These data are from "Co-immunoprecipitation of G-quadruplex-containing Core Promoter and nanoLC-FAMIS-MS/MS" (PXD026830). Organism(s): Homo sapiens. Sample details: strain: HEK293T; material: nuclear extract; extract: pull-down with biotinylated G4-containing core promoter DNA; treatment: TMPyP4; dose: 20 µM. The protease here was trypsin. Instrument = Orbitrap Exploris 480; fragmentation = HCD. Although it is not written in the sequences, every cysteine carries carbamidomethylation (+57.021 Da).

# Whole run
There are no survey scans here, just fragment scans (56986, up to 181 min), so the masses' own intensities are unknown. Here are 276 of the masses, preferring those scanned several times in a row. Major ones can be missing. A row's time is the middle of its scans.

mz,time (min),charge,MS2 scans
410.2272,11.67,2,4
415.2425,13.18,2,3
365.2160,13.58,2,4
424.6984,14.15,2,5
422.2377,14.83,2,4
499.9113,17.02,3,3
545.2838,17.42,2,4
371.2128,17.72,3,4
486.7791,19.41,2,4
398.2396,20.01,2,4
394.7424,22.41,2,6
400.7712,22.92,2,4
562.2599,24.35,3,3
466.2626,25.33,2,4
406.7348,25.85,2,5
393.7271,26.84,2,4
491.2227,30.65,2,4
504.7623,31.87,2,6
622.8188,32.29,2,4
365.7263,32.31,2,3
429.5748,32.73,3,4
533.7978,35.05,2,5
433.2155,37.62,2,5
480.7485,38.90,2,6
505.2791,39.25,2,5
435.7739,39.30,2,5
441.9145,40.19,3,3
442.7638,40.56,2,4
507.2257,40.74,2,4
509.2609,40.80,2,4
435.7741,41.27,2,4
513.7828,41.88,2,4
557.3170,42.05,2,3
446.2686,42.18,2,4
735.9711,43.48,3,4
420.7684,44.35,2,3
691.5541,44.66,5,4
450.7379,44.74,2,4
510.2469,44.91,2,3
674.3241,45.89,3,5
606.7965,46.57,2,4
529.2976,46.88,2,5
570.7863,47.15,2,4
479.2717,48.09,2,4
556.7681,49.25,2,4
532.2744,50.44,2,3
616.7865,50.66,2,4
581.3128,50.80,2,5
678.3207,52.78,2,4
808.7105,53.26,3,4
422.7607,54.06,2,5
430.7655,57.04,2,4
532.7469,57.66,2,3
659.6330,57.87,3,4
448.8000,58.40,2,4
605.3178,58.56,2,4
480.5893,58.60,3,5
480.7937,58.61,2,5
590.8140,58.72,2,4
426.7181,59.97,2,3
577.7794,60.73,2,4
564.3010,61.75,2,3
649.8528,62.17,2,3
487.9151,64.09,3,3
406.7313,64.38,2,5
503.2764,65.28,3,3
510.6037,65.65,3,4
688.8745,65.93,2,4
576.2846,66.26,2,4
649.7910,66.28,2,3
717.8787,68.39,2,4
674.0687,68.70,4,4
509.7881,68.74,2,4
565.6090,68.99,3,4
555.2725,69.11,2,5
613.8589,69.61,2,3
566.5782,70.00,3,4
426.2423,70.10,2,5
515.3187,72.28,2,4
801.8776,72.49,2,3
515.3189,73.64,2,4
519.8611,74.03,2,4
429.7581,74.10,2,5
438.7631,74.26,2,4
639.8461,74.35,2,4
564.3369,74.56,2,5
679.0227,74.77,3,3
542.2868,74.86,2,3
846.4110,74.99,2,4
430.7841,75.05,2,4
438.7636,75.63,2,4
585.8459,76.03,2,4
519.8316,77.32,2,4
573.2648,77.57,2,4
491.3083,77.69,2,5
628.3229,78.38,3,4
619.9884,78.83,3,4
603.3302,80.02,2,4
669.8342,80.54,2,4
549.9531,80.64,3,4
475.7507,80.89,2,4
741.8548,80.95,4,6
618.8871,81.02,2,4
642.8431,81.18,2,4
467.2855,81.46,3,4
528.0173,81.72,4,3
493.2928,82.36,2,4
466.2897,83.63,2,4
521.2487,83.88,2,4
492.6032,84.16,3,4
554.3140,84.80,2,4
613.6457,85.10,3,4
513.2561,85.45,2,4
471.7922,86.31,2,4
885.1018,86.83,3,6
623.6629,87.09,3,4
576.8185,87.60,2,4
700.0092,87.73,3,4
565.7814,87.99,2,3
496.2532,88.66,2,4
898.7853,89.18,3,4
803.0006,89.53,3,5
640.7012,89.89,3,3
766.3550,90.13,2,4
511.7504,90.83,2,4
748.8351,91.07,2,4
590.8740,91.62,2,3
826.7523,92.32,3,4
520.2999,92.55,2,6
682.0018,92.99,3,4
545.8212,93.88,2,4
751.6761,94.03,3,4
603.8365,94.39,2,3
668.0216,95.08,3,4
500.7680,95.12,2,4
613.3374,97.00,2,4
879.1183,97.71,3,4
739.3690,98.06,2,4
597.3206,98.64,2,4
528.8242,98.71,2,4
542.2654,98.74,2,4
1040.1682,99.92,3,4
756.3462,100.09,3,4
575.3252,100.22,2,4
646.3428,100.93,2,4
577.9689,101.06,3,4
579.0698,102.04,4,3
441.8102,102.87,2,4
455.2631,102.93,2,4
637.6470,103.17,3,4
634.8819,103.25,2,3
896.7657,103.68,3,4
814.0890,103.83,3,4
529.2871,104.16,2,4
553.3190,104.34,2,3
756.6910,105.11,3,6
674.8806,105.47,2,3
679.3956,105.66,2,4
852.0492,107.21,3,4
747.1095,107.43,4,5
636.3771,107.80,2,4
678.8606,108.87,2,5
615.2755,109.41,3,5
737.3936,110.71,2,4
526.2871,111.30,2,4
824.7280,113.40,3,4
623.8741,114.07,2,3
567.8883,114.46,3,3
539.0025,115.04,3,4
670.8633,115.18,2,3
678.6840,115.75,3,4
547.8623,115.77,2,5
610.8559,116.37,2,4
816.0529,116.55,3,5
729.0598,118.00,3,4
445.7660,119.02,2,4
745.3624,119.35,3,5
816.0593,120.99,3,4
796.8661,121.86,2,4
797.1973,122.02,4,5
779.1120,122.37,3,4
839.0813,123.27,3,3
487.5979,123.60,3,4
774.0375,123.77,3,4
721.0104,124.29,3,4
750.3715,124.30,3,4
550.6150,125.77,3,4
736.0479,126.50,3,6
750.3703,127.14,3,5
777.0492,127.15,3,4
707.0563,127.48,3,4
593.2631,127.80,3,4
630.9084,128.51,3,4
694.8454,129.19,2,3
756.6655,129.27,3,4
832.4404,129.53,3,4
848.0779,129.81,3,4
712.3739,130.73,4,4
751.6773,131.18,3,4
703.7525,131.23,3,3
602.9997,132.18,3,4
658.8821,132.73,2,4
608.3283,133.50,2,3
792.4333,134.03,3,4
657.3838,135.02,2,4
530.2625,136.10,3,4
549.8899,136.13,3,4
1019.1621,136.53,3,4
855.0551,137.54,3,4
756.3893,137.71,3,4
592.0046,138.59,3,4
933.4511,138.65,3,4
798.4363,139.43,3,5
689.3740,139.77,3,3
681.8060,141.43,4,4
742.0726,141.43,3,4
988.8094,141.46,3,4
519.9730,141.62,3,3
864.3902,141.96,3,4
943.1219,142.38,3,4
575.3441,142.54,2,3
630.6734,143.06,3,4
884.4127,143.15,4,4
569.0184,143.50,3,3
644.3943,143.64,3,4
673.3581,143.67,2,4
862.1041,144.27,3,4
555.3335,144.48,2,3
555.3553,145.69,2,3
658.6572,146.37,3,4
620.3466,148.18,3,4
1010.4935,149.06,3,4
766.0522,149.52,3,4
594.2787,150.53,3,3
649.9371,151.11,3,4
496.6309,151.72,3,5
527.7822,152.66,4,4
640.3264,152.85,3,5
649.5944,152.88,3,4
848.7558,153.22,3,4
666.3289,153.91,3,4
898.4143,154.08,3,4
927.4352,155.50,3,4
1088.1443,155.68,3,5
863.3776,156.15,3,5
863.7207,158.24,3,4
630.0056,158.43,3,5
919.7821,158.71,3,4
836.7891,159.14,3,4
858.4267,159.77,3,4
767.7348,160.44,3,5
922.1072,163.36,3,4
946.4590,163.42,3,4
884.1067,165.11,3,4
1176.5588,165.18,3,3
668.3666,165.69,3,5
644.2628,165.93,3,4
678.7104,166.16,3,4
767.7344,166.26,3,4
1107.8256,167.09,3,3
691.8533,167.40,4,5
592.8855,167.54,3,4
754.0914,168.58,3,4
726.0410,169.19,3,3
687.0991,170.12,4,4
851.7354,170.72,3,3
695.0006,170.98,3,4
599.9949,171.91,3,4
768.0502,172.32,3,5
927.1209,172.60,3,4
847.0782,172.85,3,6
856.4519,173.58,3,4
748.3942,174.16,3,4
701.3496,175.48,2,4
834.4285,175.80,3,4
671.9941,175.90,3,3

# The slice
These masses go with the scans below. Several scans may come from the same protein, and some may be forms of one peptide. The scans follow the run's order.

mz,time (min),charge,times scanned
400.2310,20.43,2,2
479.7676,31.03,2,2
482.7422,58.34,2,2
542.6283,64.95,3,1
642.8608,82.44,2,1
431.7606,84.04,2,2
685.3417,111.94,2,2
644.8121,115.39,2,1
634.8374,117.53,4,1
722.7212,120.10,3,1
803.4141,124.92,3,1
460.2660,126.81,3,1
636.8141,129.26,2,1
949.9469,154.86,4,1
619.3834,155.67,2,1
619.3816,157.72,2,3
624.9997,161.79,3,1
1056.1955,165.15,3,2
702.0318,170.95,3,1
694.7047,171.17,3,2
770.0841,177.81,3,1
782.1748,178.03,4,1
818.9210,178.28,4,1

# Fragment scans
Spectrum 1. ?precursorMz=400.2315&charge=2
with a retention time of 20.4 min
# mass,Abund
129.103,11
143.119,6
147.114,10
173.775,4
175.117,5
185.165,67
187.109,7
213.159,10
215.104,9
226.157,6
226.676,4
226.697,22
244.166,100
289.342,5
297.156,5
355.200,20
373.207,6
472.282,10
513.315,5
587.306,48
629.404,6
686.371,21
Matched peaks: 129.103 y1-H2O+ | 147.114 y1+ | 185.165 a2+ | 187.109 internal VD-CO | 213.159 b2+ | 215.104 internal VD | 226.157 y2-H2O+ | 244.166 y2+ | 355.200 y3-H2O+ | 373.207 y3+ | 472.282 y4+ | 587.306 y5+ | 686.371 y6+
Peptide: LVDVEPK (99%)

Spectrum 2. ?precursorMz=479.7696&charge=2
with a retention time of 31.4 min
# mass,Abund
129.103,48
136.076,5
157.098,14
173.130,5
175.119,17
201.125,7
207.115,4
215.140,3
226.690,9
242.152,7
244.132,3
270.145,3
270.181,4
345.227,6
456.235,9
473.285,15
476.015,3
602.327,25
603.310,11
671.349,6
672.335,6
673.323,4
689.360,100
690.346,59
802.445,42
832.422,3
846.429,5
Matched peaks: 129.103 a2+ | 157.098 b2+ | 173.130 internal IS-CO | 175.119 y1+ | 201.125 internal IS | 270.181 b3+ | 345.227 y3+ | 473.285 y4+ | 602.327 y5+ | 671.349 y6-H2O+ | 672.335 y6-NH3+ | 689.360 y6+ | 802.445 y7+
Peptide: GVISEQGLR (99%)

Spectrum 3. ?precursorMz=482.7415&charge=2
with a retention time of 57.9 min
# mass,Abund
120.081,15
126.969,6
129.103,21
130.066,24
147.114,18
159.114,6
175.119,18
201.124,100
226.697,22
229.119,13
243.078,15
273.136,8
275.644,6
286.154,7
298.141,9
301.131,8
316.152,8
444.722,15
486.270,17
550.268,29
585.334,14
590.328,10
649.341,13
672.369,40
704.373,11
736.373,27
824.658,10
Matched peaks: 175.119 y1+ | 201.124 a2+ | 229.119 b2+ | 298.141 b3-H2O+ | 316.152 b3+ | 486.270 y4-CH4SO+ | 550.268 y4+ | 585.334 y5-CH4SO+ | 649.341 y5+ | 672.369 y6-CH4SO+ | 736.373 y6+
Peptide: DLSVLM[Oxidation]DR (98%)

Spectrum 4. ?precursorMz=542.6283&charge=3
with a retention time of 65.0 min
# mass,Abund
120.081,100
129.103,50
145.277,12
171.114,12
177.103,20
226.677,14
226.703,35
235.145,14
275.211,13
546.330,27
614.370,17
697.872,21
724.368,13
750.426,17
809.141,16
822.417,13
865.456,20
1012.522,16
Matched peaks: 120.081 F immonium | 129.103 y1-H2O+ | 275.211 y2+ | 546.330 y5+ | 614.370 b5+ | 865.456 y8+ | 1012.522 y9+
Peptide: KFQPLFGDFAAEKK (90%)

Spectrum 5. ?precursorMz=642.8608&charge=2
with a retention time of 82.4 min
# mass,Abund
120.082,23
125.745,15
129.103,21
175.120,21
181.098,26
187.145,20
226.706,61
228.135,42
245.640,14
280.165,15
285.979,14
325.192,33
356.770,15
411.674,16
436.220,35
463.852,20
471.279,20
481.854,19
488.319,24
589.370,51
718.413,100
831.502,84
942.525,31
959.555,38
Matched peaks: 175.120 y1+ | 228.135 internal VQ | 436.220 b4-H2O+ | 471.279 y8-H2O++ | 488.319 y4+ | 589.370 y5+ | 718.413 y6+ | 831.502 y7+ | 942.525 y8-NH3+ | 959.555 y8+
Peptide: EPVQLETLSIR (99%)

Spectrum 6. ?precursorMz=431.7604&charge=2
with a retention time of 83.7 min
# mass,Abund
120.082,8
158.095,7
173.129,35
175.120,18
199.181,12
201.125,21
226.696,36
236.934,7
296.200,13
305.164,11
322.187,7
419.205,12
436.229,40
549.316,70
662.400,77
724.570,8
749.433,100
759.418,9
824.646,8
Matched peaks: 120.082 F immonium | 158.095 y1-NH3+ | 173.129 a2+ | 175.120 y1+ | 201.125 b2+ | 296.200 b3-H2O+ | 305.164 y2-NH3+ | 322.187 y2+ | 419.205 y3-NH3+ | 436.229 y3+ | 549.316 y4+ | 662.400 y5+ | 749.433 y6+
Peptide: LSLINFR (99%)

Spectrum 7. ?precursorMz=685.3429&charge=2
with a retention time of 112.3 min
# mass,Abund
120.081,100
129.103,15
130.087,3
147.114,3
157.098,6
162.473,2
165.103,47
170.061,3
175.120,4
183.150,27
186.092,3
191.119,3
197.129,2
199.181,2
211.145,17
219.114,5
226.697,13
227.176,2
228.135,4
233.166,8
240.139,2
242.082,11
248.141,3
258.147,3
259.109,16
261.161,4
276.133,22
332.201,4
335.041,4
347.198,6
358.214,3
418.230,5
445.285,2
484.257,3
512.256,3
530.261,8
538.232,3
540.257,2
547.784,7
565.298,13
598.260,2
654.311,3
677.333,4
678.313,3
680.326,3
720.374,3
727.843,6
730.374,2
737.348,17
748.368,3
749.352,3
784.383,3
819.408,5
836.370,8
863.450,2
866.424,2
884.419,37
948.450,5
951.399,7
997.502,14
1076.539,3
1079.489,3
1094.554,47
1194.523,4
Matched peaks: 120.081 F immonium | 129.103 y1-H2O+ | 130.087 y1-NH3+ | 147.114 y1+ | 183.150 internal PL-CO | 191.119 internal FA-CO | 211.145 internal PL | 219.114 internal FA | 233.166 internal LF-CO | 248.141 a2+ | 258.147 y2-H2O+ | 259.109 b2-NH3+ | 261.161 internal LF | 276.133 b2+ | 347.198 y3+ | 358.214 internal PLF | 418.230 y4+ | 530.261 internal PLFGD | 547.784 y10++ | 565.298 y5+ | 677.333 internal PLFGDF | 680.326 y6+ | 737.348 y7+ | 884.419 y8+ | 997.502 y9+ | 1094.554 y10+
Peptide: FQPLFGDFAAEK (99%)

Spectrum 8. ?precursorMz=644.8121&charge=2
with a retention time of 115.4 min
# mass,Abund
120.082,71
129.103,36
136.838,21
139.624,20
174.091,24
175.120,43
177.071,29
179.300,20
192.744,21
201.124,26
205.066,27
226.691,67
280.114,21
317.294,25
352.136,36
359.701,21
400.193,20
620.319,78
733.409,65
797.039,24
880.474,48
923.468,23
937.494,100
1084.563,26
Matched peaks: 120.082 F immonium | 175.120 y1+ | 177.071 a2+ | 201.124 internal IS | 205.066 b2+ | 352.136 b3+ | 620.319 y5+ | 733.409 y6+ | 880.474 y7+ | 937.494 y8+ | 1084.563 y9+
Peptide: M[Oxidation]GFGFISMINR (99%)

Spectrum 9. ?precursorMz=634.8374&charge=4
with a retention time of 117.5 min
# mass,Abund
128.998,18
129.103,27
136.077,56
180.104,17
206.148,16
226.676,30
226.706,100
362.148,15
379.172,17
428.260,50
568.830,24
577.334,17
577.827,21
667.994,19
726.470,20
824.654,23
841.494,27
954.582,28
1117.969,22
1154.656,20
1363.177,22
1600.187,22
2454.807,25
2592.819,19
Matched peaks: 136.077 Y immonium | 428.260 y4+ | 568.830 y11-NH3++ | 577.334 y11++ | 726.470 y7+ | 841.494 y8+ | 954.582 y9+
Peptide: KLVQTTYECLM[Oxidation]QAIDAVKPGVR (60%)

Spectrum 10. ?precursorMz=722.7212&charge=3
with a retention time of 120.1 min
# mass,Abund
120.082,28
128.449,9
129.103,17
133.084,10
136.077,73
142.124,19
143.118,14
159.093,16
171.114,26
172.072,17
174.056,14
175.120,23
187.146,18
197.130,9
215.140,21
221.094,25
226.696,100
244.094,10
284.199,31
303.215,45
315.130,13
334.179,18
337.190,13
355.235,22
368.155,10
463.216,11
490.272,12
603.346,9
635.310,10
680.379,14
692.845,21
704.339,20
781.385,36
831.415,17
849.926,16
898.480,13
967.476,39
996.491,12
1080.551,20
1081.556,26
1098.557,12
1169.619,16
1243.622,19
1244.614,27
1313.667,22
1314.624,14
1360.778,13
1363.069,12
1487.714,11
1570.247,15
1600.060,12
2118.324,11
Matched peaks: 143.118 a2+ | 171.114 b2+ | 175.120 y1+ | 284.199 b3+ | 355.235 b4+ | 603.346 y5+ | 692.845 y14++ | 849.926 y18++ | 898.480 y8+ | 1080.551 y10-H2O+ | 1081.556 y10-H2O+ M+1 | 1098.557 y10+ | 1313.667 y13+
Peptide: AVLALGGSLAGSAAEASHLVTDR (90%)

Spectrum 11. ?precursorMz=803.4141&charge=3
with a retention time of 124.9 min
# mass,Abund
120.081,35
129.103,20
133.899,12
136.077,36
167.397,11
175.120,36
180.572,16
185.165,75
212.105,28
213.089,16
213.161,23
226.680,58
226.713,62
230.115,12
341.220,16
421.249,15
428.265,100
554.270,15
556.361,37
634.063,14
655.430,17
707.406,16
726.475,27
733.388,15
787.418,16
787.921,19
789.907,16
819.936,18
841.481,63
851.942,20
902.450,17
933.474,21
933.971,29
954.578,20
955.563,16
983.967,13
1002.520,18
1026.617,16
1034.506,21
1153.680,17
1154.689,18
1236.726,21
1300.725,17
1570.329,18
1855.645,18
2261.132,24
Matched peaks: 136.077 Y immonium | 175.120 y1+ | 185.165 a2+ | 212.105 internal QT-H2O | 213.161 b2+ | 230.115 internal QT | 341.220 b3+ | 421.249 y8++ | 428.265 y4+ | 556.361 y5+ | 655.430 y6+ | 707.406 y13++ | 726.475 y7+ | 787.418 y14++ | 787.921 y14++ M+1 | 819.936 y15-CH4SO++ | 851.942 y15++ | 933.474 y16++ | 933.971 y16++ M+1 | 954.578 y9+ | 1002.520 y18-CH4SO++ | 1034.506 y18++ | 1153.680 y11+ | 1154.689 y11+ M+1 | 1300.725 y12+
Peptide: LVQTTYECLM[Oxidation]QAIDAVKPGVR (99%)

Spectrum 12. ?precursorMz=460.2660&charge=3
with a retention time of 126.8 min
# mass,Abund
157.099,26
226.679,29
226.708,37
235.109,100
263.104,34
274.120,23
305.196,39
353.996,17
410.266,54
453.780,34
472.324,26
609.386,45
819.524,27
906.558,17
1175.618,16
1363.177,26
Matched peaks: 235.109 a2+ | 263.104 b2+ | 305.196 y5++ | 410.266 y7++ | 453.780 y8++ | 472.324 y4+ | 609.386 y5+ | 819.524 y7+ | 906.558 y8+
Peptide: DFLPSPLHALLR (90%)

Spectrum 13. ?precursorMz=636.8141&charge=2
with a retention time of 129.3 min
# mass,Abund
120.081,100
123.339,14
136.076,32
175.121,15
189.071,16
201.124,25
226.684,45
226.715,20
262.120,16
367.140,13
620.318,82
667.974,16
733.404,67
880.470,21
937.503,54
Against scan 8, the neutral mass is about 16.00 Da lighter. Recurring here: scan 8's y1+, y5+, y6+, y7+ and y8+. Shifted by that mass: that scan's b2+ to 189.071.
Matched peaks: 120.081 F immonium | 175.121 y1+ | 189.071 b2+ | 201.124 internal IS | 262.120 internal GFG | 620.318 y5+ | 733.404 y6+ | 880.470 y7+ | 937.503 y8+
Peptide: MGFGFISMINR (99%)

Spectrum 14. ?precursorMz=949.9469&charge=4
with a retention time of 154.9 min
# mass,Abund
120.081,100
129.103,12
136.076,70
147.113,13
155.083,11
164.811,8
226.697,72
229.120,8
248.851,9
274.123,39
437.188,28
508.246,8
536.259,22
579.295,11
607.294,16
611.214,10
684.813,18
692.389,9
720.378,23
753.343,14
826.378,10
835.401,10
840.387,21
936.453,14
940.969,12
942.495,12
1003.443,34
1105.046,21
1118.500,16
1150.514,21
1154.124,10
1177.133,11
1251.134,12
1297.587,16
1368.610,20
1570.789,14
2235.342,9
Matched peaks: 120.081 F immonium | 129.103 y1-H2O+ | 136.076 Y immonium | 147.113 y1+ | 753.343 y6+ | 840.387 y7+ | 1003.443 y8+ | 1150.514 y9+ | 1297.587 y10+
Peptide: VSNFLLSHEYLNM[Oxidation]DKVPGFYQFFYSSDFEQK via the M+1 peak (25%) / VSNFLLSHEYLN[Deamidated]M[Oxidation]DKVPGFYQFFYSSDFEQK (15%) / VSN[Deamidated]FLLSHEYLNM[Oxidation]DKVPGFYQFFYSSDFEQK (15%) / VSNFLLSHEYLNMDKVP[Oxidation]GFYQFFYSSDFEQK via the M+1 peak (5%)

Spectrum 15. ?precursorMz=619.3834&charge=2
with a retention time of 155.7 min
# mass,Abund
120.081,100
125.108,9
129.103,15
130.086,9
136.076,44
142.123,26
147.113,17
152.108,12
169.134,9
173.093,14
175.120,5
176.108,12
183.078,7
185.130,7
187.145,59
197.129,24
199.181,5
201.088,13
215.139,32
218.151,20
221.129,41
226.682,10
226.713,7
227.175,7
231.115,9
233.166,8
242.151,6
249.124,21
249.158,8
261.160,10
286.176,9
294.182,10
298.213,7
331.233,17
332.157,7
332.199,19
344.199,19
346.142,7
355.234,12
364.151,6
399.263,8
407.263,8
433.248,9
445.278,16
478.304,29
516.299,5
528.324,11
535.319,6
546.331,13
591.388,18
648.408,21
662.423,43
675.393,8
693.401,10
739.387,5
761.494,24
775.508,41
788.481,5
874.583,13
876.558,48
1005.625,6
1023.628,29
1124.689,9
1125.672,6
Matched peaks: 120.081 F immonium | 129.103 y1-H2O+ | 130.086 y1-NH3+ | 147.113 y1+ | 185.130 internal LA | 187.145 a2+ | 197.129 b2-H2O+ | 215.139 b2+ | 218.151 y2+ | 221.129 internal TF-CO | 231.115 internal TF-H2O | 233.166 internal LF-CO | 249.124 internal TF | 261.160 internal LF | 286.176 internal TLA | 298.213 internal LAL | 331.233 y3+ | 332.199 internal ALF | 344.199 b3-H2O+ | 399.263 internal TLAL | 433.248 internal FTLA | 478.304 y4+ | 591.388 y5+ | 662.423 y6+ | 775.508 y7+ | 876.558 y8+ | 1005.625 y9-H2O+ | 1023.628 y9+
Peptide: LTFTLALFIAK (99%)

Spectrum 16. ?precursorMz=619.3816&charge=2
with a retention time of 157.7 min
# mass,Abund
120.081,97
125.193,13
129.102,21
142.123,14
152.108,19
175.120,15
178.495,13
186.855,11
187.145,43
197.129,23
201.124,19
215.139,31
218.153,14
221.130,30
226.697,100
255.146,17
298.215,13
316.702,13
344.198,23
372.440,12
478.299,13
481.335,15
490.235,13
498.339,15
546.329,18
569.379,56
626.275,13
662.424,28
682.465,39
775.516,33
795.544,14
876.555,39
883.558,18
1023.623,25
The same precursor as scan 15, but 2 min later. Recurring here: that scan's b2+, y2+, y4+, y6+, y8+ and y9+.
Matched peaks: 120.081 F immonium | 129.102 y1-H2O+ | 187.145 a2+ | 197.129 b2-H2O+ | 201.124 y2-NH3+ | 215.139 b2+ | 218.153 y2+ | 344.198 b3-H2O+ | 478.299 y4+ | 662.424 y6+ | 876.555 y8+ | 1023.623 y9+
Peptide: LTFTLALFIAK (99%)

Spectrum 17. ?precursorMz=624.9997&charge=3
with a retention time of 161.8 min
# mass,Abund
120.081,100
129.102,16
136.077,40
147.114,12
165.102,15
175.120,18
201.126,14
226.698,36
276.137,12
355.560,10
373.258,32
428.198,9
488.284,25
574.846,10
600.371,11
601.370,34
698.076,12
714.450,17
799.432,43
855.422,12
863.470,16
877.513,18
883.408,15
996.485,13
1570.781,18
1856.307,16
Matched peaks: 120.081 F immonium | 136.077 Y immonium | 175.120 y1+ | 276.137 b2+ | 373.258 y3+ | 488.284 y4+ | 601.370 y5+ | 714.450 y6+ | 799.432 y13++ | 863.470 y14++ | 877.513 y7+ | 883.408 b7+ | 996.485 b8+
Peptide: FQEQSQLLYLLDVVR, carrying a sodium ion in place of a proton (+21.982 Da) at an undetermined site (90%)

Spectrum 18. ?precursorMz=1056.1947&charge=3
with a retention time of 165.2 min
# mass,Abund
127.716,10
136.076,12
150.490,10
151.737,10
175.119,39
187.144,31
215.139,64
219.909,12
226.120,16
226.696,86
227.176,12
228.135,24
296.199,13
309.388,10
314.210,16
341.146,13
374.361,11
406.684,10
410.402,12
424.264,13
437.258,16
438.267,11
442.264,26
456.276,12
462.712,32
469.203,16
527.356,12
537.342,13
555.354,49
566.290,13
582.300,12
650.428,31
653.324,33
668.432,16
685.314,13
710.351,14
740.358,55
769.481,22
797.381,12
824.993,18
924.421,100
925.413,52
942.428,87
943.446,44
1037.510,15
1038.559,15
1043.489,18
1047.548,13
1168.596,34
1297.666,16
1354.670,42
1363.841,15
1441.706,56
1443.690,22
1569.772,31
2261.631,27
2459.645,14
Matched peaks: 136.076 Y immonium | 175.119 y1+ | 187.144 a2+ | 215.139 b2+ | 226.120 internal PQ | 227.176 internal LL | 228.135 internal VQ | 296.199 b3-H2O+ | 314.210 b3+ | 341.146 internal PQD | 424.264 b4-H2O+ | 437.258 y3+ | 442.264 b4+ | 462.712 y7-H2O++ | 469.203 internal PQDQ | 527.356 a5+ | 537.342 b5-H2O+ | 555.354 b5+ | 566.290 y4+ | 650.428 b6-H2O+ | 653.324 y5+ | 668.432 b6+ | 710.351 internal PQDQLQ | 740.358 y6+ | 769.481 b7+ | 924.421 y7-H2O+ | 925.413 y7-NH3+ | 942.428 y7+ | 1037.510 y8-H2O+ | 1168.596 y9+ | 1297.666 y10+ | 1354.670 y11+ | 1441.706 y12+ | 1569.772 y13+
Peptide: TLVQLLTCSPQDQLQSGELLW[Oxidation]SSEYVR (90%)

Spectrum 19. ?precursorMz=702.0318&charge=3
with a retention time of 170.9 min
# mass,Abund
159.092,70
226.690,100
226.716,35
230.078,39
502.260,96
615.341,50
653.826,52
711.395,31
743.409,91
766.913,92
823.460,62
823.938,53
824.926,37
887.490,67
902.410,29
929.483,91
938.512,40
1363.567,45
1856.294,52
Matched peaks: none
Peptide: no reliable match

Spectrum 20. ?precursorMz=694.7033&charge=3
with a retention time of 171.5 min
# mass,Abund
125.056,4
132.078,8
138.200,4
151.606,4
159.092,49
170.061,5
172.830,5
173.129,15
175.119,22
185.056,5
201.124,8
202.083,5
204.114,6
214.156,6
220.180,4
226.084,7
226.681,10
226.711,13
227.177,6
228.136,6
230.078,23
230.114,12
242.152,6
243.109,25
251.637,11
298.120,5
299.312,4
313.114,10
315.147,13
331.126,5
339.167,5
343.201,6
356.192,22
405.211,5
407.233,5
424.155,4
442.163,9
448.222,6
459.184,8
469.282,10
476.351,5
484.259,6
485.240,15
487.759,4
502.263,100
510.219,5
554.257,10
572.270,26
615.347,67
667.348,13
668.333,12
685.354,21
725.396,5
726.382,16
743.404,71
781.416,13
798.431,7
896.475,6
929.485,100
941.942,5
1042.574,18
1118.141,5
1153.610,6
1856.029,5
Matched peaks: 159.092 W immonium | 175.119 y1+ | 202.083 a2+ | 214.156 internal QL-CO | 227.177 internal LL | 228.136 internal IN | 230.078 b2+ | 230.114 internal TQ | 242.152 internal QL | 243.109 internal NQ | 251.637 y4++ | 313.114 b3-H2O+ | 315.147 internal WQ | 331.126 b3+ | 343.201 internal TQL | 356.192 internal INQ | 405.211 y3+ | 442.163 b4-NH3+ | 459.184 b4+ | 484.259 y4-H2O+ | 485.240 y4-NH3+ | 502.263 y4+ | 554.257 b5-H2O+ | 572.270 b5+ | 615.347 y5+ | 667.348 b6-H2O+ | 668.333 b6-NH3+ | 685.354 b6+ | 725.396 y6-H2O+ | 726.382 y6-NH3+ | 743.404 y6+ | 781.416 b7-NH3+ | 798.431 b7+ | 929.485 y7+ | 1042.574 y8+ | 1153.610 b10+
Peptide: DNTQLLINQLWQLPTER (99%)

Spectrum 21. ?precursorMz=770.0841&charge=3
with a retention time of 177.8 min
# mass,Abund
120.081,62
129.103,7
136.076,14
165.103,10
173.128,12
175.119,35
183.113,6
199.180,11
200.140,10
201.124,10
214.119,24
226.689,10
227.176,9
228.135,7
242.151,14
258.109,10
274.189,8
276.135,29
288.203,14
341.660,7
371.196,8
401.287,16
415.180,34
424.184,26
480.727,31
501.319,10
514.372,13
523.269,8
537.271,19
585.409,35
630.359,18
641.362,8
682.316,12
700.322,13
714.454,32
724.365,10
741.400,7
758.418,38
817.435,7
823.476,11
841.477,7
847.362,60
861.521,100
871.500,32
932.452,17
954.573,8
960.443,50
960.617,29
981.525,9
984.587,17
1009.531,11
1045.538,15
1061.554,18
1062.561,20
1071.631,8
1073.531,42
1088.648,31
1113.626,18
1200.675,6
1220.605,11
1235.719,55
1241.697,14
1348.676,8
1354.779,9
Matched peaks: 120.081 F immonium | 175.119 y1+ | 199.180 internal LI-CO | 200.140 internal QV-CO | 227.176 internal LI | 228.135 internal QV | 276.135 internal FQ | 288.203 y2+ | 341.660 b6-H2O++ | 401.287 y3+ | 415.180 b7-H2O++ | 424.184 b7++ | 480.727 b8++ | 514.372 y4+ | 537.271 b9++ | 585.409 y5+ | 682.316 b6-H2O+ | 700.322 b6+ | 714.454 y6+ | 724.365 b12++ | 847.362 b7+ | 861.521 y7+ | 932.452 a8+ | 960.443 b8+ | 1009.531 b9-CH4SO+ | 1045.538 a9+ | 1071.631 y9-NH3+ | 1073.531 b9+ | 1088.648 y9+ | 1220.605 b10+ | 1235.719 y10+
Peptide: RPESETM[Oxidation]LIFQVFEAILLR (99%)
Probable second peptide in the scan: VNISNISIIIQELLQENIVR (3+, m/z 770.11): 214.119 b2+ | 274.189 y2+ | 501.319 y4+ | 630.359 y5+ | 641.362 b6+ | 758.418 y6+ | 841.477 b8+ | 871.500 y7+ | 984.587 y8+ | 1113.626 y9+ | 1354.779 y11+

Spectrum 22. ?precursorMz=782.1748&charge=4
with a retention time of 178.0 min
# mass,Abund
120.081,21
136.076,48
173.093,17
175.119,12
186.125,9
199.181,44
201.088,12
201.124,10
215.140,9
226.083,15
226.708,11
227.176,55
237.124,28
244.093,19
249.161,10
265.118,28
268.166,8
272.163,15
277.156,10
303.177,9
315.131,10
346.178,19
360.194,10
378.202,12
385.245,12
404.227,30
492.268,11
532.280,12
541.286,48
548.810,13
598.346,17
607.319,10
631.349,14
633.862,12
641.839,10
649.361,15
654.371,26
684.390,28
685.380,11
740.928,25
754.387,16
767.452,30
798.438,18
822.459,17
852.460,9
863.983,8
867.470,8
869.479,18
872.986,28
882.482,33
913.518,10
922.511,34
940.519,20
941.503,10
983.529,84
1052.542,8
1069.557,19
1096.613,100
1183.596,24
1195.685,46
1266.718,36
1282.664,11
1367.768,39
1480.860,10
Matched peaks: 136.076 Y immonium | 173.093 internal TA | 175.119 y1+ | 199.181 a2+ | 201.088 internal EA | 201.124 internal VT | 215.140 internal LT | 226.083 internal NE-H2O | 227.176 b2+ | 237.124 internal TY-CO | 244.093 internal NE | 249.161 internal YL-CO | 265.118 internal TY | 272.163 internal LGT | 277.156 internal YL | 303.177 y2+ | 315.131 internal NEA | 360.194 internal TYL-H2O | 378.202 internal TYL | 385.245 internal LLGT | 404.227 y3+ | 492.268 y8++ | 541.286 y4+ | 548.810 y9++ | 598.346 y10++ | 633.862 y11++ | 654.371 y5+ | 684.390 y12++ | 740.928 y13++ | 767.452 y6+ | 798.438 b8+ | 822.459 y14++ | 863.983 y15-H2O++ | 869.479 b9+ | 872.986 y15++ | 882.482 y7+ | 913.518 y16-H2O++ | 922.511 y16++ | 940.519 b10+ | 983.529 y8+ | 1069.557 b11+ | 1096.613 y9+ | 1183.596 b12+ | 1195.685 y10+ | 1266.718 y11+ | 1282.664 b13+ | 1367.768 y12+ | 1480.860 y13+
Peptide: LLLGTGNEAAENVVTYLTAVLTDLLHTQR (99%)

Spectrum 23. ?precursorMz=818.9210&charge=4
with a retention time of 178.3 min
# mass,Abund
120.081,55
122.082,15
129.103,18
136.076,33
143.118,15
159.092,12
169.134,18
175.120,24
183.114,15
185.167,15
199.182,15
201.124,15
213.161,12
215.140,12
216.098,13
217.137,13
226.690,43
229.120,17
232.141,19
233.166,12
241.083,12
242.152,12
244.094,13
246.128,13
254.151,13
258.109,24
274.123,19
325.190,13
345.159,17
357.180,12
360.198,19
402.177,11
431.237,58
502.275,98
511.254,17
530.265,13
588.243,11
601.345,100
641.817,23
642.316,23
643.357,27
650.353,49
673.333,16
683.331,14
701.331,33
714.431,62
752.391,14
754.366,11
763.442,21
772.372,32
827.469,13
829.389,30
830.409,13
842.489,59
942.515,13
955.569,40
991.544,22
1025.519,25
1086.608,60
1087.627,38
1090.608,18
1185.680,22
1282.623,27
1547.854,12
Matched peaks: 120.081 F immonium | 175.120 y1+ | 183.114 internal TV-H2O | 185.167 internal LV-CO | 201.124 internal TV | 213.161 internal LV | 216.098 internal NT | 229.120 internal EV | 232.141 y2+ | 242.152 internal LQ | 246.128 a2+ | 254.151 internal GPV | 258.109 internal QE | 274.123 b2+ | 325.190 internal PVQ | 345.159 internal ACL | 357.180 internal VQE | 360.198 y3+ | 402.177 b4+ | 431.237 y4+ | 502.275 y5+ | 588.243 b6+ | 601.345 y6+ | 673.333 a7+ | 683.331 b7-H2O+ | 701.331 b7+ | 714.431 y7+ | 754.366 b8-H2O+ | 772.372 b8+ | 829.389 b9+ | 842.489 y8+ | 955.569 y9+ | 1025.519 b11+ | 1086.608 y10+ | 1185.680 y11+ | 1282.623 b13+ | 1547.854 y14+
Peptide: LCGAEGLAGPVQEVACLFNTVMLQLVAAQGR (99%)

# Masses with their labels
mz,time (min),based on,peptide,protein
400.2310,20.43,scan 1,LVDVEPK,SNRPD1
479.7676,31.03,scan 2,GVISEQGLR,URB1
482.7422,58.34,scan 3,DLSVLM[Oxidation]DR,URB1
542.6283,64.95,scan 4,KFQPLFGDFAAEKK,RRS1
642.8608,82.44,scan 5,EPVQLETLSIR,SNRPD1
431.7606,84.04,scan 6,LSLINFR,URB1
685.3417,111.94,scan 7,FQPLFGDFAAEK,RRS1
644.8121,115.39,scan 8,M[Oxidation]GFGFISMINR,LIN28B
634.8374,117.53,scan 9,KLVQTTYECLM[Oxidation]QAIDAVKPGVR (uncertain),"METAP1, if the peptide is right"
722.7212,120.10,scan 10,AVLALGGSLAGSAAEASHLVTDR,MDC1
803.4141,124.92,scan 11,LVQTTYECLM[Oxidation]QAIDAVKPGVR,METAP1
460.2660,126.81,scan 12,DFLPSPLHALLR,DAPK1
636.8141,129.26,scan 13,MGFGFISMINR,LIN28B
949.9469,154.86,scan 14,VSNFLLSHEYLNM[Oxidation]DKVPGFYQFFYSSDFEQK via the M+1 peak (only a guess),"URB1, if the peptide is right"
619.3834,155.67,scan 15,LTFTLALFIAK,URB1
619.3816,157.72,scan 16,LTFTLALFIAK,URB1
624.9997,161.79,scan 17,"FQEQSQLLYLLDVVR, carrying a sodium ion in place of a proton (+21.982 Da) at an undetermined site",URB1
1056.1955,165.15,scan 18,TLVQLLTCSPQDQLQSGELLW[Oxidation]SSEYVR,URB1
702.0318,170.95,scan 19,unassigned,-
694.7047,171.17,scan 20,DNTQLLINQLWQLPTER,RRS1
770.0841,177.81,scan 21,RPESETM[Oxidation]LIFQVFEAILLR,URB1
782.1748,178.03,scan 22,LLLGTGNEAAENVVTYLTAVLTDLLHTQR,URB1
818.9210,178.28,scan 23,LCGAEGLAGPVQEVACLFNTVMLQLVAAQGR,URB1

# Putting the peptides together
- Scans 1 and 5: 2 peptides of Small nuclear ribonucleoprotein Sm D1 (SNRPD1, P62314). These scans cover residues 51-61 and 80-86 of its 119 residues.
- Scans 2, 3, 6, 15, 16, 17, 18, 21, 22 and 23: 9 peptides of Nucleolar pre-ribosomal-associated protein 1 (URB1, O60287). These scans cover residues 90-108, 586-594, 797-825, 1156-1182, 1337-1344, 1556-1562, 1702-1716, 1726-1736 and 2156-2186 of its 2271 residues. Scan 14 may belong here too.
- Scans 4, 7 and 20: 3 peptides of Ribosome biogenesis regulatory protein homolog (RRS1, Q15050). These scans cover residues 67-83 and 253-266 of its 365 residues.